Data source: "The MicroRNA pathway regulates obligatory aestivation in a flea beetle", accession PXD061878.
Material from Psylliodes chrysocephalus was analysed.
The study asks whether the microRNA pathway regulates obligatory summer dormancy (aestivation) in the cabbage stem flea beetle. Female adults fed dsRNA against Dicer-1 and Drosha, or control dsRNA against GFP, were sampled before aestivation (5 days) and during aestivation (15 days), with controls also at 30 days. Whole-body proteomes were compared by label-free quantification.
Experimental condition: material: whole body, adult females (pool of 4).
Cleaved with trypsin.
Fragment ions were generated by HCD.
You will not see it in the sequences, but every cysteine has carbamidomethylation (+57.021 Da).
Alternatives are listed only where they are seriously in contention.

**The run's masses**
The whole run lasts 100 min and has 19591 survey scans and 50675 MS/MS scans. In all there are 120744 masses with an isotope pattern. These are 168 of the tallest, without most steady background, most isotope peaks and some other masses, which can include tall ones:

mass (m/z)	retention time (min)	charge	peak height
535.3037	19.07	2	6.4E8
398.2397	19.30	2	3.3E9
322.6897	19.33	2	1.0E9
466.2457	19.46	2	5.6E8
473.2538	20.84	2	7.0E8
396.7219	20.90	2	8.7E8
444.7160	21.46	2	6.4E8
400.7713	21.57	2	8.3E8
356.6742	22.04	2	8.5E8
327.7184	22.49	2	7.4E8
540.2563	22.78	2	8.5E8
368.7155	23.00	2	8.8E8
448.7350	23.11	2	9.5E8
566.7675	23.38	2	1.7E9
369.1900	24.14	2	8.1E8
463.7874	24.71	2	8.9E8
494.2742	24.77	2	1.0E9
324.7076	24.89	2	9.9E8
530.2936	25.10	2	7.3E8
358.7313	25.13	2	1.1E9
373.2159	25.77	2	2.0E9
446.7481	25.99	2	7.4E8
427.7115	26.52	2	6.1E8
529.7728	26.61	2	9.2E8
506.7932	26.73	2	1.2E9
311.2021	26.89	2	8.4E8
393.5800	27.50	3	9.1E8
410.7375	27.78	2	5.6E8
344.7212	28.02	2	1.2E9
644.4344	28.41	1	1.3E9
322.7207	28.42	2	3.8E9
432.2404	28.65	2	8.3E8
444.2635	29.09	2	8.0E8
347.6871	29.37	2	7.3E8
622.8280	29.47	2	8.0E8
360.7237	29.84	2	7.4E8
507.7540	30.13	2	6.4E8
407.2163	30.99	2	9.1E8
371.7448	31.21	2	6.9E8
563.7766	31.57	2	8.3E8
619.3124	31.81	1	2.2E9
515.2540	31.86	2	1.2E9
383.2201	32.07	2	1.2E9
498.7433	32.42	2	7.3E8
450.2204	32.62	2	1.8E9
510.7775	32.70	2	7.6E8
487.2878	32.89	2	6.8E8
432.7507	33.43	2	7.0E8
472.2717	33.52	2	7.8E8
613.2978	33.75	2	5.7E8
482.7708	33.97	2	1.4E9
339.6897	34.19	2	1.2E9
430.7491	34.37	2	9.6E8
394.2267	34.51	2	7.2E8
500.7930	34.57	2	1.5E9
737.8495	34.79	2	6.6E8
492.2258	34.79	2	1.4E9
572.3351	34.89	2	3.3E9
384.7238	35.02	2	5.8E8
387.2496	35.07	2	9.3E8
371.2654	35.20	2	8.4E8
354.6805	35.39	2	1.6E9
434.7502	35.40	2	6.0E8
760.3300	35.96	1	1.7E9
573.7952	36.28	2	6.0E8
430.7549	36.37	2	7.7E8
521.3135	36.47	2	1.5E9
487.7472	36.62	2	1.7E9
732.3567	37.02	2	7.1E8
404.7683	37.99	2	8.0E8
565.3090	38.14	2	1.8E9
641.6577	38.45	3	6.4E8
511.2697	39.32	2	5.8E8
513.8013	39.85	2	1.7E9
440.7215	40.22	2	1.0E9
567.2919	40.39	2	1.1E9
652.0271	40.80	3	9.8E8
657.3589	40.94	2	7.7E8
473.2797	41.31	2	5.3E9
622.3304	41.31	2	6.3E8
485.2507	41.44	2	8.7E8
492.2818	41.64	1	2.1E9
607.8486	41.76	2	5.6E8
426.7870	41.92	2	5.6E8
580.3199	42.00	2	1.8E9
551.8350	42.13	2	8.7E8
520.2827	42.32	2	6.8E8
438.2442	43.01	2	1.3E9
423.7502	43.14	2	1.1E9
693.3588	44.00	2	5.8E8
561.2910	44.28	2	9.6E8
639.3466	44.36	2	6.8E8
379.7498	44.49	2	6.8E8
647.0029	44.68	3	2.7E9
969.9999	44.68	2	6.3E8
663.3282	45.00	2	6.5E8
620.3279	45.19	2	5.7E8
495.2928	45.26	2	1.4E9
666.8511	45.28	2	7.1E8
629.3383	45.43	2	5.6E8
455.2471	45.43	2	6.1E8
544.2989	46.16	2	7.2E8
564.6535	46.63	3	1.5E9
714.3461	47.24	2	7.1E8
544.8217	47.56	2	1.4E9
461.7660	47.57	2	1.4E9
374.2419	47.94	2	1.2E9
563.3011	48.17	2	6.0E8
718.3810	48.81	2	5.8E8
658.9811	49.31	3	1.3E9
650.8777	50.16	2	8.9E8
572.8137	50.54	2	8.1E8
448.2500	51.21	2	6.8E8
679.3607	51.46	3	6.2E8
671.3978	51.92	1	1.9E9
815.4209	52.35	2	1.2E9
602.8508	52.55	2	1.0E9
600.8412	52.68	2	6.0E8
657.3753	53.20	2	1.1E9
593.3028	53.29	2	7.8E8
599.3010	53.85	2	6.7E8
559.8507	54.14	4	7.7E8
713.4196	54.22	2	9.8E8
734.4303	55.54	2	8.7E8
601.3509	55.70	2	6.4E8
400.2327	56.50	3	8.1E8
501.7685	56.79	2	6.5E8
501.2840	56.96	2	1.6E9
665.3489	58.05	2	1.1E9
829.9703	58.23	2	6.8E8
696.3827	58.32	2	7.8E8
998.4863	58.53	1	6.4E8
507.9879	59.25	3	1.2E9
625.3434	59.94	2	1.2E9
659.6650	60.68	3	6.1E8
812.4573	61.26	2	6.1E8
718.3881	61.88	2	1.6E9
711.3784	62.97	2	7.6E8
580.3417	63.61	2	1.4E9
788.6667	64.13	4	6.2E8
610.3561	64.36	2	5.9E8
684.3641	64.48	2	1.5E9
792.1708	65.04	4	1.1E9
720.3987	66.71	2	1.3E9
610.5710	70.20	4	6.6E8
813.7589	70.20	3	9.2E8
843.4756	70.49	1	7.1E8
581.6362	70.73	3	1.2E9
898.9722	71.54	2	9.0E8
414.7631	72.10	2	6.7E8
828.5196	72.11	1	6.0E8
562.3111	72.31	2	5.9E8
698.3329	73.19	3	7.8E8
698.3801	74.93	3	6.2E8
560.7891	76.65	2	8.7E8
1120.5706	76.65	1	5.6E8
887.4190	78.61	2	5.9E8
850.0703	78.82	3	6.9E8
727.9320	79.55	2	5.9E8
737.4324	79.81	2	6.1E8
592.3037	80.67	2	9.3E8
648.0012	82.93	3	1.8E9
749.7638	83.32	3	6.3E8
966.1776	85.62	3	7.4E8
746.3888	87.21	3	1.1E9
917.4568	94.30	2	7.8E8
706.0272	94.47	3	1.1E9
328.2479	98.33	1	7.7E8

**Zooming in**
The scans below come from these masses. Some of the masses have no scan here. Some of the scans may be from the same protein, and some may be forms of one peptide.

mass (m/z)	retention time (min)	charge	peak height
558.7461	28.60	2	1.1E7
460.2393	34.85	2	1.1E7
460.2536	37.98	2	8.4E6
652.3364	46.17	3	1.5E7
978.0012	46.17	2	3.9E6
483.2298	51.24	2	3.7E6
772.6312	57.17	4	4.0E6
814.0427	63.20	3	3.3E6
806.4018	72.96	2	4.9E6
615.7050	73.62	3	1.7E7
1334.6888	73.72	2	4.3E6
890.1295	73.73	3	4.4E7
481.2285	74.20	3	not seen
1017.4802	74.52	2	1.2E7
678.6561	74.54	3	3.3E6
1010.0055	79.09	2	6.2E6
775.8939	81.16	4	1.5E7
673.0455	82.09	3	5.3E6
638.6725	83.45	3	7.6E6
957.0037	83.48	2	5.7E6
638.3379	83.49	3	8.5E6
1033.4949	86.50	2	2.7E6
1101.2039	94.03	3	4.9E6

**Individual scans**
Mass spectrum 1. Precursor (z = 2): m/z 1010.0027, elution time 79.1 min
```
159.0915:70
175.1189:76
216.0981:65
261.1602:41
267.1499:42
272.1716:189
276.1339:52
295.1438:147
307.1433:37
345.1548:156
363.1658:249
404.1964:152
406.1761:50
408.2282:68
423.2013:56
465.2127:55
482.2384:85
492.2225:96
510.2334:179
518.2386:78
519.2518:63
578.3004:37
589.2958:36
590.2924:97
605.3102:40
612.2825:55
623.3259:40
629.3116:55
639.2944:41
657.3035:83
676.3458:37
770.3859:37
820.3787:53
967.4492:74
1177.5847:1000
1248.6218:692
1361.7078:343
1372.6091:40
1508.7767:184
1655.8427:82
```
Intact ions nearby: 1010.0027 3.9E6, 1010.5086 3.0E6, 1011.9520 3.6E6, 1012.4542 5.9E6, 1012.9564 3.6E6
Ions assigned: no assignments
Best match: unassigned
Some peaks fit a peptide that may have been co-isolated: FSQFFIAPLFTENATER, charge 2, m/z 1009.51; its peaks: 175.1189 [y1] | 363.1658 [b3] | 510.2334 [b4] | 590.2924 [y5] | 657.3035 [b5] | 770.3859 [b6] | 820.3787 [y7] | 967.4492 [y8] | 1177.5847 [y10] | 1248.6218 [y11] | 1361.7078 [y12] | 1508.7767 [y13] | 1655.8427 [y14]

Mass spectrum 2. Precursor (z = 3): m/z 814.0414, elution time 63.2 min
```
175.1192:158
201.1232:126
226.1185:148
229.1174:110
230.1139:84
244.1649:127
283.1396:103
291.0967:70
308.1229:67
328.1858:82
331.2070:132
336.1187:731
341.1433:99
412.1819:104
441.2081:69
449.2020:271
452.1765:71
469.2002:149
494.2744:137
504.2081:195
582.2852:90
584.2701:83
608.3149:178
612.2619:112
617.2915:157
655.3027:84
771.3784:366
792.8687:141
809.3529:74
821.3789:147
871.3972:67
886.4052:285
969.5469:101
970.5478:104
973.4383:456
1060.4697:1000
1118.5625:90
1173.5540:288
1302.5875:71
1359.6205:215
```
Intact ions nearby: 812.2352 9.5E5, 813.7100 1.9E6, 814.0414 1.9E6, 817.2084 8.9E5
Ions assigned: no assignments
Best match: unidentified

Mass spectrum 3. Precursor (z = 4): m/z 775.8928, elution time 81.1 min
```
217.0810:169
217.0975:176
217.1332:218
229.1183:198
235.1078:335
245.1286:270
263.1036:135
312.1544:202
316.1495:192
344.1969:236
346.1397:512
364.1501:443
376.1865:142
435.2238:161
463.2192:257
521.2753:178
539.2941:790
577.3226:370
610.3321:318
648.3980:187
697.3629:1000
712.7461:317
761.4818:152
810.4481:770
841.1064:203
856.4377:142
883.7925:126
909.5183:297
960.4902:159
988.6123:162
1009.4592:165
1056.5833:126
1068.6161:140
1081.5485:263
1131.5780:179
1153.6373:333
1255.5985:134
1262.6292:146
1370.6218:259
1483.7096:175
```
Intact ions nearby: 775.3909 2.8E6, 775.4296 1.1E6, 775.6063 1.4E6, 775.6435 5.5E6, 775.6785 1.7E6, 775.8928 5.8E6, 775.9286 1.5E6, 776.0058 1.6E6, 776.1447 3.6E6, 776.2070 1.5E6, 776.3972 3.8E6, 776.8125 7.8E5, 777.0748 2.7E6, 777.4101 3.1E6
Ions assigned: 539.2941 [y5] | 610.3321 [y6] | 697.3629 [y7] | 810.4481 [y8] | 909.5183 [y9] | 1056.5833 [y10] | 1153.6373 [y11] | 577.3226 [y11²⁺] | 1081.5485 [y20²⁺] | 235.1078 [b2] | 364.1501 [b3] | 463.2192 [b4] | 217.0975 [b2-H2O] | 346.1397 [b3-H2O] | 435.2238 [a4] | 217.0810 [SE internal] | 217.1332 [PF-CO internal] | 229.1183 [EV internal] | 245.1286 [PF internal] | 263.1036 [DF internal] | 316.1495 [SEV internal] | 344.1969 [PFV internal] | 376.1865 [LDF internal]
Best match: FSEVLDFVTDNLEHEGLPFVLSAPTGHK via the M+2 peak 85% or none of these 15%

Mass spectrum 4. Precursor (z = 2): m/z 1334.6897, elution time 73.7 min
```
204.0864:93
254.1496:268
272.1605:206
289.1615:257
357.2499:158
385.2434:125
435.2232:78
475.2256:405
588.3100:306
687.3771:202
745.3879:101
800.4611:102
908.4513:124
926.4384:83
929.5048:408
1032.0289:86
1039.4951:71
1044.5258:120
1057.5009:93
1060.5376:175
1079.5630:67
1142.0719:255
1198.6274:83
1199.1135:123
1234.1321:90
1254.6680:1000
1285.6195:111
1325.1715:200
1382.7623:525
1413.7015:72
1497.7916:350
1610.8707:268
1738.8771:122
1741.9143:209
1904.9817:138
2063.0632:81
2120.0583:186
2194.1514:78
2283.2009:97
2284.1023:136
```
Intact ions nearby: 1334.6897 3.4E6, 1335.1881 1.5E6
Ions assigned: 289.1615 [y3] | 475.2256 [y5] | 588.3100 [y6] | 687.3771 [y7] | 800.4611 [y8] | 929.5048 [y9] | 1044.5258 [y10] | 1254.6680 [y12] | 1382.7623 [y13] | 1497.7916 [y14] | 1610.8707 [y15] | 1741.9143 [y16] | 1904.9817 [y17] | 2063.0632 [y19] | 1032.0289 [y19²⁺] | 2120.0583 [y20] | 1060.5376 [y20²⁺] | 1142.0719 [y21²⁺] | 1234.1321 [y23²⁺] | 272.1605 [b3] | 385.2434 [b4] | 1057.5009 [b10] | 1285.6195 [b12] | 1413.7015 [b13] | 1738.8771 [b16] | 254.1496 [b3-H2O] | 745.3879 [b8-H2O] | 908.4513 [b9-H2O] | 1039.4951 [b10-H2O] | 357.2499 [a4] | 1325.1715 [parent-H2O²⁺] | 435.2232 [SAIY internal]
Best match: LSAIYGGTYMLDKPIDEIVLGEGGR via the M+1 peak 99%

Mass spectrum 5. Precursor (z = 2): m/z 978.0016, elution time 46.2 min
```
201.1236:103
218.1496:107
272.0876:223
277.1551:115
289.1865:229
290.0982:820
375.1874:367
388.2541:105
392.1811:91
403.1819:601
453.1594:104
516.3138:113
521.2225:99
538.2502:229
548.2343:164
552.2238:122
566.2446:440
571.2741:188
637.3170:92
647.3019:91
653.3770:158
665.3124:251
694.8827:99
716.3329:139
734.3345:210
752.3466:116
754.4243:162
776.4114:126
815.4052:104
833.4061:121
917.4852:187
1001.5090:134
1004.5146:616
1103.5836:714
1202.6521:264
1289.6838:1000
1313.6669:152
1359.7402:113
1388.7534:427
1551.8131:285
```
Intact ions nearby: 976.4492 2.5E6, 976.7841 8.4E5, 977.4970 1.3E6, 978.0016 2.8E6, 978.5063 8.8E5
Ions assigned: 218.1496 [y2] | 289.1865 [y3] | 388.2541 [y4] | 516.3138 [y5] | 653.3770 [y6] | 754.4243 [y7] | 917.4852 [y8] | 1004.5146 [y9] | 1103.5836 [y10] | 1202.6521 [y11] | 1289.6838 [y12] | 1388.7534 [y13] | 694.8827 [y13²⁺] | 1551.8131 [y14] | 776.4114 [y14²⁺] | 290.0982 [b3] | 403.1819 [b4] | 566.2446 [b5] | 665.3124 [b6] | 752.3466 [b7] | 833.4061 [b15²⁺] | 201.1236 [y2-NH3] | 272.0876 [b3-H2O] | 548.2343 [b5-H2O] | 647.3019 [b6-H2O] | 734.3345 [b7-H2O] | 375.1874 [a4] | 538.2502 [a5] | 637.3170 [a6] | 277.1551 [IY internal] | 392.1811 [DIY internal]
Best match: SSDIYVSVVSYTHQVAAK via the M+1 peak 99%

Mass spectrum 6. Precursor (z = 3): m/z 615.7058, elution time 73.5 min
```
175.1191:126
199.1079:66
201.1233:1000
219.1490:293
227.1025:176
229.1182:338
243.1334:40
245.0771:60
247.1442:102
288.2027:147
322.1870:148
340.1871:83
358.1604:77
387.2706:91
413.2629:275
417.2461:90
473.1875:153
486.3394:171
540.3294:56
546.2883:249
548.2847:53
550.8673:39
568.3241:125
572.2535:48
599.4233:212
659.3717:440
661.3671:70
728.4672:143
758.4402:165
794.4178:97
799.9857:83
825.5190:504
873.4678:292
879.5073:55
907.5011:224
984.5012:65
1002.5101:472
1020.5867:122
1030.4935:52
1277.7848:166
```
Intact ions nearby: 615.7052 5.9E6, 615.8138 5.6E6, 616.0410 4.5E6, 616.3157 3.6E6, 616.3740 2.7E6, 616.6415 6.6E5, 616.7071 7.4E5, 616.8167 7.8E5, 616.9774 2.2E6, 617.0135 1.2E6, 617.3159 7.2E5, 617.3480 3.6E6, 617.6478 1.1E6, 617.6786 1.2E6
Ions assigned: 175.1191 [y1] | 288.2027 [y2] | 387.2706 [y3] | 486.3394 [y4] | 599.4233 [y5] | 728.4672 [y6] | 825.5190 [y7] | 413.2629 [y7²⁺] | 1277.7848 [y11] | 799.9857 [y14²⁺] | 247.1442 [b2] | 568.3241 [b5] | 794.4178 [b7] | 907.5011 [b8] | 1020.5867 [b9] | 219.1490 [a2] | 540.3294 [a5] | 879.5073 [a8] | 199.1079 [PE-CO internal] | 227.1025 [PE internal] | 243.1334 [EI internal] | 322.1870 [IAH internal] | 340.1871 [PEI internal]
Best match: FVIAHPEILPELVVLR 99%

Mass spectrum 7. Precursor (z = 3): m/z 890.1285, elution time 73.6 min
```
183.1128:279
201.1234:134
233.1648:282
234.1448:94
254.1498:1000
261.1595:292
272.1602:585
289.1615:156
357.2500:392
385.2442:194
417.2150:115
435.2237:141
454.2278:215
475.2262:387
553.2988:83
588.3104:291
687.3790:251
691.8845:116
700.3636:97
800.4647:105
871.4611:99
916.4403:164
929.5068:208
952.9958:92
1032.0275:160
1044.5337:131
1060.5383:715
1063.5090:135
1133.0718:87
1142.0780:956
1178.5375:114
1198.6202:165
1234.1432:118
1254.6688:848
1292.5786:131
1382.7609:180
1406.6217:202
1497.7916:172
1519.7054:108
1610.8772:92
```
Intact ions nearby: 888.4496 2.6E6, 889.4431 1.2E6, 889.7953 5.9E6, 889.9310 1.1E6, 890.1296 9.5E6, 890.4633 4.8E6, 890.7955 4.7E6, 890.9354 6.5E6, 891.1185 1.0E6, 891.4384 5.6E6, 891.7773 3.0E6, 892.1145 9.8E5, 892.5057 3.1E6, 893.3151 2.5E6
Ions assigned: 289.1615 [y3] | 475.2262 [y5] | 588.3104 [y6] | 687.3790 [y7] | 800.4647 [y8] | 929.5068 [y9] | 1044.5337 [y10] | 1254.6688 [y12] | 1382.7609 [y13] | 691.8845 [y13²⁺] | 1497.7916 [y14] | 1610.8772 [y15] | 871.4611 [y16²⁺] | 952.9958 [y17²⁺] | 1032.0275 [y19²⁺] | 1060.5383 [y20²⁺] | 1142.0780 [y21²⁺] | 1198.6202 [y22²⁺] | 201.1234 [b2] | 272.1602 [b3] | 385.2442 [b4] | 1133.0718 [y21-H2O²⁺] | 183.1128 [b2-H2O] | 254.1498 [b3-H2O] | 357.2500 [a4] | 435.2237 [SAIY internal]
Best match: LSAIYGGTYMLDKPIDEIVLGEGGR via the M+1 peak 99%

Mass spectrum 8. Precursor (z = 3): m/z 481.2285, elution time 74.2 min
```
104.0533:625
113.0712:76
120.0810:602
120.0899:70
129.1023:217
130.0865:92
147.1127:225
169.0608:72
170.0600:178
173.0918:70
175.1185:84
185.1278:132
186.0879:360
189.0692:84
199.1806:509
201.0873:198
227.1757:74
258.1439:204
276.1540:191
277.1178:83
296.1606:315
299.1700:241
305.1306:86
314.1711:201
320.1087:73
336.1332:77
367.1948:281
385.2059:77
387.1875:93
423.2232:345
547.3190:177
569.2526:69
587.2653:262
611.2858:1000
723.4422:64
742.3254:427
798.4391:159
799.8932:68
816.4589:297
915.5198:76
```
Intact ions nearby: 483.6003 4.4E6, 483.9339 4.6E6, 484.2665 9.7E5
Ions assigned: 147.1127 [y1] | 276.1540 [y2] | 423.2232 [y3] | 611.2858 [y5] | 742.3254 [y6] | 201.0873 [b2] | 314.1711 [b3] | 385.2059 [b4] | 587.2653 [b6] | 129.1023 [y1-H2O] | 130.0865 [y1-NH3] | 258.1439 [y2-H2O] | 296.1606 [b3-H2O] | 367.1948 [b4-H2O] | 569.2526 [b6-H2O] | 173.0918 [a2] | 185.1278 [AL internal] | 189.0692 [MG internal] | 277.1178 [FE internal] | 320.1087 [MGM internal] | 387.1875 [LASD internal] | 104.0533 [immonium M] | 120.0810 [immonium F]
Best match: EALASDLMGMFEK 99%

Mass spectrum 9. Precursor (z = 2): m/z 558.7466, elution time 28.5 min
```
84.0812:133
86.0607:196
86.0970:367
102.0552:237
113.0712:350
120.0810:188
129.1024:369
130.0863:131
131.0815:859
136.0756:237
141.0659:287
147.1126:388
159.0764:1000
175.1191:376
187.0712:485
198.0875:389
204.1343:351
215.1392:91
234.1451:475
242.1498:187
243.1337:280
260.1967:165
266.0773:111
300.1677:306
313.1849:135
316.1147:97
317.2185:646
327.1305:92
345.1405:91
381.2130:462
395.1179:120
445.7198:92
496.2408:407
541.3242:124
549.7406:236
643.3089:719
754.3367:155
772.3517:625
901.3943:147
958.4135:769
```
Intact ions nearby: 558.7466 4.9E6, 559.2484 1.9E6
Ions assigned: 147.1126 [y1] | 234.1451 [y2] | 381.2130 [y3] | 496.2408 [y4] | 643.3089 [y5] | 772.3517 [y6] | 901.3943 [y7] | 958.4135 [y8] | 159.0764 [b2] | 345.1405 [b4] | 129.1024 [y1-H2O] | 130.0863 [y1-NH3] | 754.3367 [y6-H2O] | 141.0659 [b2-H2O] | 198.0875 [b3-H2O] | 327.1305 [b4-H2O] | 131.0815 [a2] | 549.7406 [parent-H2O²⁺] | 187.0712 [GE internal] | 316.1147 [GEE internal] | 84.0812 [immonium K-NH3] | 102.0552 [immonium E] | 120.0810 [immonium F]
Best match: GTGEEFDFSK 99%

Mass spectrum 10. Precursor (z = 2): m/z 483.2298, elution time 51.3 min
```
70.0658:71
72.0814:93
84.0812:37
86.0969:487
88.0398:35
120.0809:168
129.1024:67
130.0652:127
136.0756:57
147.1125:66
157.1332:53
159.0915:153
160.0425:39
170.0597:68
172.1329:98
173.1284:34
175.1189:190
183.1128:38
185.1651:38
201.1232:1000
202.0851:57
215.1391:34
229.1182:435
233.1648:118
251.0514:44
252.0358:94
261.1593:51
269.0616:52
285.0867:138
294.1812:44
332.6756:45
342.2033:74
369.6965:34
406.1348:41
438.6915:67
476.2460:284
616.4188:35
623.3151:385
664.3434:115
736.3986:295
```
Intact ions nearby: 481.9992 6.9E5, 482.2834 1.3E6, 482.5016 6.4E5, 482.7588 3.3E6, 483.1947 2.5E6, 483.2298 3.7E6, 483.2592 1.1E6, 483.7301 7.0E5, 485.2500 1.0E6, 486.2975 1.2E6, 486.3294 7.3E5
Ions assigned: 147.1125 [y1] | 294.1812 [y2] | 664.3434 [y5] | 332.6756 [y5²⁺] | 129.1024 [y1-H2O] | 70.0658 [immonium P] | 84.0812 [immonium K-NH3] | 88.0398 [immonium D] | 120.0809 [immonium F] | 159.0915 [immonium W]
Best match: WDPSWFK 90%

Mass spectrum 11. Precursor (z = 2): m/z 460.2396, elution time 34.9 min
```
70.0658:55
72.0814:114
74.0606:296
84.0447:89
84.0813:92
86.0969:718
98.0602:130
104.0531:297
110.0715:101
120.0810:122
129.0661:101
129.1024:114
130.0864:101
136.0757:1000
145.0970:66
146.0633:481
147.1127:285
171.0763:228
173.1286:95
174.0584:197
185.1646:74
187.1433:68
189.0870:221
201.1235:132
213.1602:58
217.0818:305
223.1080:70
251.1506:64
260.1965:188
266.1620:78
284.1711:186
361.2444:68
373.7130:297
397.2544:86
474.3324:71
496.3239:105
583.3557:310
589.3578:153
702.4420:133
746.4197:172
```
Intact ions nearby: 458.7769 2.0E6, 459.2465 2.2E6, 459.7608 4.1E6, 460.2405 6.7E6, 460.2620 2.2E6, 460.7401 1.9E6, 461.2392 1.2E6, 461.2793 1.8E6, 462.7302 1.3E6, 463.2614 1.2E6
Ions assigned: 147.1127 [y1] | 284.1711 [y2] | 397.2544 [y3] | 496.3239 [y4] | 583.3557 [y5] | 746.4197 [y6] | 373.7130 [y6²⁺] | 174.0584 [b1] | 129.1024 [y1-H2O] | 130.0864 [y1-NH3] | 266.1620 [y2-H2O] | 146.0633 [a1] | 185.1646 [VL-CO internal] | 213.1602 [VL internal] | 251.1506 [LH internal] | 72.0814 [immonium V] | 84.0813 [immonium K-NH3] | 86.0969 [immonium L/I] | 104.0531 [immonium M] | 110.0715 [immonium H] | 136.0757 [immonium Y]
Best match: [+42.0106]-MYSVLHK 99%

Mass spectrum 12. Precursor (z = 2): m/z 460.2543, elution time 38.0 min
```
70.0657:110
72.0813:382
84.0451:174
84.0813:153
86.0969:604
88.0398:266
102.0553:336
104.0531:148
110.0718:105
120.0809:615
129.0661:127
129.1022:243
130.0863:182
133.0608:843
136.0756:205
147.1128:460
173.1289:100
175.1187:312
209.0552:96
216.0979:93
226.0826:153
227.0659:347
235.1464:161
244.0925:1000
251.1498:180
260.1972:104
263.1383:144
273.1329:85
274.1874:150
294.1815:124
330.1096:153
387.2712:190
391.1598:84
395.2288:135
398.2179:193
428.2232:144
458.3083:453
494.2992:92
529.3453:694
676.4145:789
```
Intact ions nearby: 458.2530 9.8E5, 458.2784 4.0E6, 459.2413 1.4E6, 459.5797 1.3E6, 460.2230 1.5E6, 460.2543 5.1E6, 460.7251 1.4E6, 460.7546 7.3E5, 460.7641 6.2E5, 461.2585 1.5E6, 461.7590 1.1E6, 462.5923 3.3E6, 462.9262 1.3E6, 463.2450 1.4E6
Ions assigned: 175.1187 [y1] | 274.1874 [y2] | 387.2712 [y3] | 458.3083 [y4] | 529.3453 [y5] | 676.4145 [y6] | 244.0925 [b2] | 391.1598 [b3] | 226.0826 [b2-H2O] | 227.0659 [b2-NH3] | 102.0553 [a1] | 216.0979 [a2] | 72.0813 [immonium V] | 84.0451 [immonium E-H2O] | 86.0969 [immonium L/I] | 120.0809 [immonium F]
Best match: ENFAALVR 99%

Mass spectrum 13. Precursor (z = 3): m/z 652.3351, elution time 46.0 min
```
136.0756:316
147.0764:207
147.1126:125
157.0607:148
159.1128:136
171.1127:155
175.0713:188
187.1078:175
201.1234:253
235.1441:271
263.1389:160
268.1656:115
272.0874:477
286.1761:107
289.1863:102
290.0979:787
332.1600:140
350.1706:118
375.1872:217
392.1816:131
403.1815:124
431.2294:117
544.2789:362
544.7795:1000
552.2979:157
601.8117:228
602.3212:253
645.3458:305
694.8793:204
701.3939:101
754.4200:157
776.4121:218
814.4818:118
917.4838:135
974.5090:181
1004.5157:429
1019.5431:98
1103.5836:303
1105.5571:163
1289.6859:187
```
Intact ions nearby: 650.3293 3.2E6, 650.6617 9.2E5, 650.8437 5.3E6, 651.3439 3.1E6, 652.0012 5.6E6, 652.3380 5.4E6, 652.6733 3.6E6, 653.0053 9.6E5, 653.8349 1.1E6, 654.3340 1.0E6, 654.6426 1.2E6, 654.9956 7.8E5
Ions assigned: 147.1126 [y1] | 289.1863 [y3] | 754.4200 [y7] | 917.4838 [y8] | 1004.5157 [y9] | 1103.5836 [y10] | 552.2979 [y10²⁺] | 1289.6859 [y12] | 645.3458 [y12²⁺] | 694.8793 [y13²⁺] | 776.4121 [y14²⁺] | 175.0713 [b2] | 290.0979 [b3] | 403.1815 [b4] | 201.1234 [y2-NH3] | 157.0607 [b2-H2O] | 272.0874 [b3-H2O] | 147.0764 [a2] | 375.1872 [a4] | 159.1128 [VS-CO internal] | 171.1127 [VA internal] | 187.1078 [VS internal] | 235.1441 [YV-CO internal] | 263.1389 [YV internal] | 268.1656 [VSV-H2O internal] | 286.1761 [VSV internal] | 332.1600 [YVS-H2O internal] | 350.1706 [YVS internal] | 392.1816 [DIY internal] | 136.0756 [immonium Y]
Best match: SSDIYVSVVSYTHQVAAK via the M+1 peak 99%

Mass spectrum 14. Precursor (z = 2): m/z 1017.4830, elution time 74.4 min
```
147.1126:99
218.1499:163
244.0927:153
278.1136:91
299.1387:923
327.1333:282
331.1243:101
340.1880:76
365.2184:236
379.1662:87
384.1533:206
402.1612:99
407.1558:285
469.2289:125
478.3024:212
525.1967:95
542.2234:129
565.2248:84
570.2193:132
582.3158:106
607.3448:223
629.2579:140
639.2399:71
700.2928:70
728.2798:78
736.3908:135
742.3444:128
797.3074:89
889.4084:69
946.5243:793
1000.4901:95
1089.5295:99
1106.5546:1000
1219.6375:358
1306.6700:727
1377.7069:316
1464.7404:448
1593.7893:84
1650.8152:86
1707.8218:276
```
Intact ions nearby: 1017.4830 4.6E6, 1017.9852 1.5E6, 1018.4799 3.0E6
Ions assigned: 147.1126 [y1] | 218.1499 [y2] | 365.2184 [y3] | 478.3024 [y4] | 607.3448 [y5] | 736.3908 [y6] | 946.5243 [y8] | 1106.5546 [y9] | 1219.6375 [y10] | 1306.6700 [y11] | 1377.7069 [y12] | 1464.7404 [y13] | 1593.7893 [y14] | 1650.8152 [y15] | 1707.8218 [y16] | 327.1333 [b2] | 384.1533 [b3] | 570.2193 [b5] | 1089.5295 [y9-NH3] | 639.2399 [b6-H2O] | 797.3074 [b8-H2O] | 299.1387 [a2] | 542.2234 [a5] | 244.0927 [GGE internal] | 278.1136 [YGG internal] | 331.1243 [GGES internal] | 340.1880 [PLE internal] | 407.1558 [YGGE internal] | 469.2289 [PLEE internal] | 582.3158 [PLEEL internal]
Best match: YYGGESASICPLEELFAK 99%

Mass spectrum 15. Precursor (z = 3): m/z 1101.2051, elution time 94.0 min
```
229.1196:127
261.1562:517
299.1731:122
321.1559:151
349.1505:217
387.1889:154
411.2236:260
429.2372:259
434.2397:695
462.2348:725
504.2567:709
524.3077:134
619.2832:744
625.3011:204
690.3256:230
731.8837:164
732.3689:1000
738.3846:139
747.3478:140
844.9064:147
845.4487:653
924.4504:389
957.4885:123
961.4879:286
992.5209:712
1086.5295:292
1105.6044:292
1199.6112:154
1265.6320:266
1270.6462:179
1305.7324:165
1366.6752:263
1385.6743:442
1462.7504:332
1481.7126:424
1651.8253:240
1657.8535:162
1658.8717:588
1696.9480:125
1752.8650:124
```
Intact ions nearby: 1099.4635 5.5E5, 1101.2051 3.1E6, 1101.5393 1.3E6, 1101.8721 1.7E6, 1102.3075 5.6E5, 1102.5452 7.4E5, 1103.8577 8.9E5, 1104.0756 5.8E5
Ions assigned: no assignments
Best match: no peptide assigned

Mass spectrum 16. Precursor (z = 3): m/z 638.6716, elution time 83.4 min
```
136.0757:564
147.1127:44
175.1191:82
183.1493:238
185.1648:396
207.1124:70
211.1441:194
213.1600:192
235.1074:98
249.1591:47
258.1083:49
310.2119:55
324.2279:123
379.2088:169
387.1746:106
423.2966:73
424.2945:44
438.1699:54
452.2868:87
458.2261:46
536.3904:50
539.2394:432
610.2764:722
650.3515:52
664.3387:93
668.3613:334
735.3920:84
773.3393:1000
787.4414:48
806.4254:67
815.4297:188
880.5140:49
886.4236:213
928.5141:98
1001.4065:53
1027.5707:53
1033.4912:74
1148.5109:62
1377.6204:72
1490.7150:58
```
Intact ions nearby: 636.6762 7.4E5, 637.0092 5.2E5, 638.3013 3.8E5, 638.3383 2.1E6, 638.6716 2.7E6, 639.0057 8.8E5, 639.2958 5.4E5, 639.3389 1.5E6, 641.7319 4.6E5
Ions assigned: 175.1191 [y1] | 379.2088 [y3] | 539.2394 [y4] | 610.2764 [y5] | 773.3393 [y6] | 387.1746 [y6²⁺] | 886.4236 [y7] | 1033.4912 [y8] | 1148.5109 [y9] | 1377.6204 [y12] | 1490.7150 [y13] | 213.1600 [b2] | 310.2119 [b3] | 423.2966 [b4] | 880.5140 [b9] | 185.1648 [a2] | 183.1493 [LP-CO internal] | 207.1124 [YA-CO internal] | 211.1441 [LP internal] | 235.1074 [YA internal] | 324.2279 [LPI internal] | 452.2868 [PILGA internal] | 136.0757 [immonium Y]
Best match: VLPILGATDFLYACGFR via the M+1 peak 99%

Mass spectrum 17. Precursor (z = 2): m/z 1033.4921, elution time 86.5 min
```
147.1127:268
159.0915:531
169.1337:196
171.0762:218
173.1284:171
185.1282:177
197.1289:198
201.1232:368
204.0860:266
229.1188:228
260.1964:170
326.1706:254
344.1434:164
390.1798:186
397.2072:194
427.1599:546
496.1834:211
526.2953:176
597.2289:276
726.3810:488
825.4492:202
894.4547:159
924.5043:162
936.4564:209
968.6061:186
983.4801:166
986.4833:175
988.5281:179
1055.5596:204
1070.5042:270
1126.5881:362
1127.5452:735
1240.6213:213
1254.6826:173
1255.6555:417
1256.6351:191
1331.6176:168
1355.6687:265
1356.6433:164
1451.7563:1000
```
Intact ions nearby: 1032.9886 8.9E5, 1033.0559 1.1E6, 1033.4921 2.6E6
Ions assigned: 147.1127 [y1] | 526.2953 [y4] | 825.4492 [y7] | 924.5043 [y8] | 1055.5596 [y9] | 1126.5881 [y10] | 1255.6555 [y11] | 1451.7563 [y13] | 726.3810 [y13²⁺] | 427.1599 [b3] | 496.1834 [b4-H2O] | 597.2289 [b5-H2O] | 169.1337 [PV-CO internal] | 185.1282 [AL internal] | 197.1289 [PV internal] | 201.1232 [VE-CO internal] | 229.1188 [VE internal] | 326.1706 [PVE internal] | 397.2072 [PVEA internal] | 159.0915 [immonium W]
Best match: [-17.0265]-QEWSTPVEAMVDALHLEK 90%

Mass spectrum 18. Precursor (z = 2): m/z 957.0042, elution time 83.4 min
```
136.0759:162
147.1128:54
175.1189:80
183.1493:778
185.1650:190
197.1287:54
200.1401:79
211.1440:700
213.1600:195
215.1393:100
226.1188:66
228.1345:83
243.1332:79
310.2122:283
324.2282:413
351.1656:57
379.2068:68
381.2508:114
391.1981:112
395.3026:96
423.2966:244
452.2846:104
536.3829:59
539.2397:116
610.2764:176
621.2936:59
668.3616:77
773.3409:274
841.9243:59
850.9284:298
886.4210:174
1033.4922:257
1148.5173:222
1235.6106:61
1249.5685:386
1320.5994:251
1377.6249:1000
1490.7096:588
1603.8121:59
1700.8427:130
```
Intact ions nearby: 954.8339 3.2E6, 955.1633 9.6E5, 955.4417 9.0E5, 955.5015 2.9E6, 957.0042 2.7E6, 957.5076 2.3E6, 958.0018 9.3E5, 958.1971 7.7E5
Ions assigned: 175.1189 [y1] | 379.2068 [y3] | 539.2397 [y4] | 610.2764 [y5] | 773.3409 [y6] | 886.4210 [y7] | 1033.4922 [y8] | 1148.5173 [y9] | 1249.5685 [y10] | 1320.5994 [y11] | 1377.6249 [y12] | 1490.7096 [y13] | 1700.8427 [y15] | 850.9284 [y15²⁺] | 213.1600 [b2] | 310.2122 [b3] | 423.2966 [b4] | 536.3829 [b5] | 841.9243 [y15-H2O²⁺] | 185.1650 [a2] | 395.3026 [a4] | 183.1493 [LP-CO internal] | 211.1440 [LP internal] | 324.2282 [LPI internal] | 381.2508 [PILG internal] | 452.2846 [PILGA internal] | 136.0759 [immonium Y]
Best match: VLPILGATDFLYACGFR 99%

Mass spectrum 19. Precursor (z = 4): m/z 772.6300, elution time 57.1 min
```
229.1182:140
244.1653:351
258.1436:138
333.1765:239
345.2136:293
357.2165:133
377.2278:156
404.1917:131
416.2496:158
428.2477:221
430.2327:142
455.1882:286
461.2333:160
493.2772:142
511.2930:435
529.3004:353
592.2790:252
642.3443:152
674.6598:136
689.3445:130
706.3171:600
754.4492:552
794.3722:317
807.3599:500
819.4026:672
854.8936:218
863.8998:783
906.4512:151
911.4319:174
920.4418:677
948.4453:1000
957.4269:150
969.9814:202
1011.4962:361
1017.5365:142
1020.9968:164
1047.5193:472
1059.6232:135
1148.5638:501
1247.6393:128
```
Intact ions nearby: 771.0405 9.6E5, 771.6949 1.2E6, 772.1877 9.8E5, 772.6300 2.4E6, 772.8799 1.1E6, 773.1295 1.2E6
Ions assigned: 333.1765 [y3] | 461.2333 [y4] | 592.2790 [y5] | 706.3171 [y6] | 819.4026 [y7] | 948.4453 [y8] | 1047.5193 [y9] | 1148.5638 [y10] | 1247.6393 [y11] | 455.1882 [b4] | 794.3722 [b7] | 957.4269 [b8] | 807.3599 [b14²⁺] | 863.8998 [b15²⁺] | 920.4418 [b16²⁺] | 969.9814 [b17²⁺] | 258.1436 [y2-H2O] | 854.8936 [b15-H2O²⁺] | 911.4319 [b16-H2O²⁺] | 1011.4962 [b18-H2O²⁺] | 229.1182 [DL internal]
Best match: ETHSPEIYNKPDSDLLVTVELNMQGEK via the M+1 peak 99%

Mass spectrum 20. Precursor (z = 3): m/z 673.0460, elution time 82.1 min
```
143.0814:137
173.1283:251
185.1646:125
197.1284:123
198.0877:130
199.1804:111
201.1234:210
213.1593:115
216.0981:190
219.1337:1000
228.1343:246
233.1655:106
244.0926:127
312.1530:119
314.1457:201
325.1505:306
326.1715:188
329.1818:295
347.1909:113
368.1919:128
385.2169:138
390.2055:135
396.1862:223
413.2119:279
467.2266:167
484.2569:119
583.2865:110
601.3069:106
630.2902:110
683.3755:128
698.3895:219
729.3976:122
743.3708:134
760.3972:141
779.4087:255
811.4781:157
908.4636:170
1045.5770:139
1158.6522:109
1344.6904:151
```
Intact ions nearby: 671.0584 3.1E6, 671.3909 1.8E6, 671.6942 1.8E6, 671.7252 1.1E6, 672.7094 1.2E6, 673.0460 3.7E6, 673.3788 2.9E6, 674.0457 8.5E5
Ions assigned: 219.1337 [y2] | 347.1909 [y3] | 143.0814 [b2] | 314.1457 [b4] | 413.2119 [b5] | 484.2569 [b6] | 760.3972 [b8] | 1344.6904 [b13] | 729.3976 [b14²⁺] | 201.1234 [y2-H2O] | 329.1818 [y3-H2O] | 396.1862 [b5-NH3] | 467.2266 [b6-NH3] | 630.2902 [b7-NH3] | 743.3708 [b8-NH3] | 385.2169 [a5] | 185.1646 [LV-CO internal] | 198.0877 [QS-H2O internal] | 213.1593 [LV internal] | 216.0981 [QS internal] | 228.1343 [VQ internal] | 326.1715 [PEV internal] | 683.3755 [PEVMLL internal]
Best match: AAGNVAYLKPEVMLLVQSL via the M+1 peak 99%

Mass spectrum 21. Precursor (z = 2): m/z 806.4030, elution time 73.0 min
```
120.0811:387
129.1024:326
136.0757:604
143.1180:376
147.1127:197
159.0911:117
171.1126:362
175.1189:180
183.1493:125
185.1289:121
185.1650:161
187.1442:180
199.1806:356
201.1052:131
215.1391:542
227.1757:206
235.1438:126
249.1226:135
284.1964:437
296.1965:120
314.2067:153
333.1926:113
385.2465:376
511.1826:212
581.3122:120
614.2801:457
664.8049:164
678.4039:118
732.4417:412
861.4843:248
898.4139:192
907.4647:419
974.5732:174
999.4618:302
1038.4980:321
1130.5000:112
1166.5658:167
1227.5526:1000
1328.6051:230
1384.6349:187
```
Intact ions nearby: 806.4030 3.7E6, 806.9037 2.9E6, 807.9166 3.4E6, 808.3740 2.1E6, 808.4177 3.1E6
Ions assigned: 147.1127 [y1] | 333.1926 [y2] | 581.3122 [y4] | 898.4139 [y7] | 999.4618 [y8] | 1130.5000 [y9] | 1227.5526 [y10] | 614.2801 [y10²⁺] | 1328.6051 [y11] | 664.8049 [y11²⁺] | 171.1126 [b2] | 284.1964 [b3] | 385.2465 [b4] | 129.1024 [y1-H2O] | 143.1180 [a2] | 187.1442 [IT-CO internal] | 199.1806 [II-CO internal] | 215.1391 [IT internal] | 227.1757 [II internal] | 249.1226 [TF internal] | 120.0811 [immonium F] | 159.0911 [immonium W]
Best match: GIITPMTGMETFWK 99%

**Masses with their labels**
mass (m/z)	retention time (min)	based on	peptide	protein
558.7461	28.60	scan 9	GTGEEFDFSK	Rab GDP dissociation inhibitor (A0A9P0G5Q4)
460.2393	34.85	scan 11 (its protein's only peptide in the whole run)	[+42.0106]-MYSVLHK	WD repeat-containing protein 61 (A0A9P0DDE3) (rests on one peptide)
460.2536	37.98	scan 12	ENFAALVR	Mitochondrial ribosomal protein L1 (A0A9P0D3L4)
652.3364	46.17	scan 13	SSDIYVSVVSYTHQVAAK via the M+1 peak	Rab GDP dissociation inhibitor (A0A9P0G5Q4)
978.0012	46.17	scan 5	SSDIYVSVVSYTHQVAAK via the M+1 peak	Rab GDP dissociation inhibitor (A0A9P0G5Q4)
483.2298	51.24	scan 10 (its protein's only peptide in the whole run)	WDPSWFK	Uncharacterized protein (A0A9P0GP04) (rests on one peptide)
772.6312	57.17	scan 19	ETHSPEIYNKPDSDLLVTVELNMQGEK via the M+1 peak	Mitochondrial ribosomal protein L1 (A0A9P0D3L4)
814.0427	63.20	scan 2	not assigned	-
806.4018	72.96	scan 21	GIITPMTGMETFWK	Cleavage stimulation factor subunit 3 (A0A9P0DCW1)
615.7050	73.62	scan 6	FVIAHPEILPELVVLR	Mitochondrial ribosomal protein L1 (A0A9P0D3L4)
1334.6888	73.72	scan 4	LSAIYGGTYMLDKPIDEIVLGEGGR via the M+1 peak	Rab GDP dissociation inhibitor (A0A9P0G5Q4)
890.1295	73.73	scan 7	LSAIYGGTYMLDKPIDEIVLGEGGR via the M+1 peak	Rab GDP dissociation inhibitor (A0A9P0G5Q4)
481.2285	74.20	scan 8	EALASDLMGMFEK	Rab GDP dissociation inhibitor (A0A9P0G5Q4)
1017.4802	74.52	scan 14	YYGGESASICPLEELFAK	Rab GDP dissociation inhibitor (A0A9P0G5Q4)
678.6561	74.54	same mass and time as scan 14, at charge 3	YYGGESASICPLEELFAK	Rab GDP dissociation inhibitor (A0A9P0G5Q4)
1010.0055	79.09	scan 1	not assigned	-
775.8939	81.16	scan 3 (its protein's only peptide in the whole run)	FSEVLDFVTDNLEHEGLPFVLSAPTGHK via the M+2 peak	UBX domain-containing protein (A0A9P0CUS4) (rests on one peptide)
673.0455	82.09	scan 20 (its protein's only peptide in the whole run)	AAGNVAYLKPEVMLLVQSL via the M+1 peak	UBX domain-containing protein (A0A9P0CUS4) (rests on one peptide)
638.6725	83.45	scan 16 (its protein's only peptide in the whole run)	VLPILGATDFLYACGFR via the M+1 peak	UBX domain-containing protein (A0A9P0CUS4) (rests on one peptide)
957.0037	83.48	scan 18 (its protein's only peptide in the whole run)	VLPILGATDFLYACGFR	UBX domain-containing protein (A0A9P0CUS4) (rests on one peptide)
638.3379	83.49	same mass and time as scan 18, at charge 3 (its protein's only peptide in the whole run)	VLPILGATDFLYACGFR	UBX domain-containing protein (A0A9P0CUS4) (rests on one peptide)
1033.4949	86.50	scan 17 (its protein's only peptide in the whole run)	[-17.0265]-QEWSTPVEAMVDALHLEK	Ferritin (A0A9P0CF21) (rests on one peptide)
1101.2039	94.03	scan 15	not assigned	-

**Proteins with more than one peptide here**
- Scans 3, 16, 18 and 20: 3 peptides of UBX domain-containing protein (PSYICH_LOCUS8379, A0A9P0CUS4). These scans cover residues 211-227, 360-387 and 422-440 of its 440 residues.
- Scans 4, 5, 7, 8, 9, 13 and 14: 5 peptides of Rab GDP dissociation inhibitor (PSYICH_LOCUS1420, A0A9P0G5Q4). These scans cover residues 38-55, 124-136, 240-264, 329-346 and 424-433 of its 443 residues.
- Scans 6, 12 and 19: 3 peptides of Mitochondrial ribosomal protein L1 (PSYICH_LOCUS13755, A0A9P0D3L4). These scans cover residues 116-142, 210-225 and 287-294 of its 355 residues.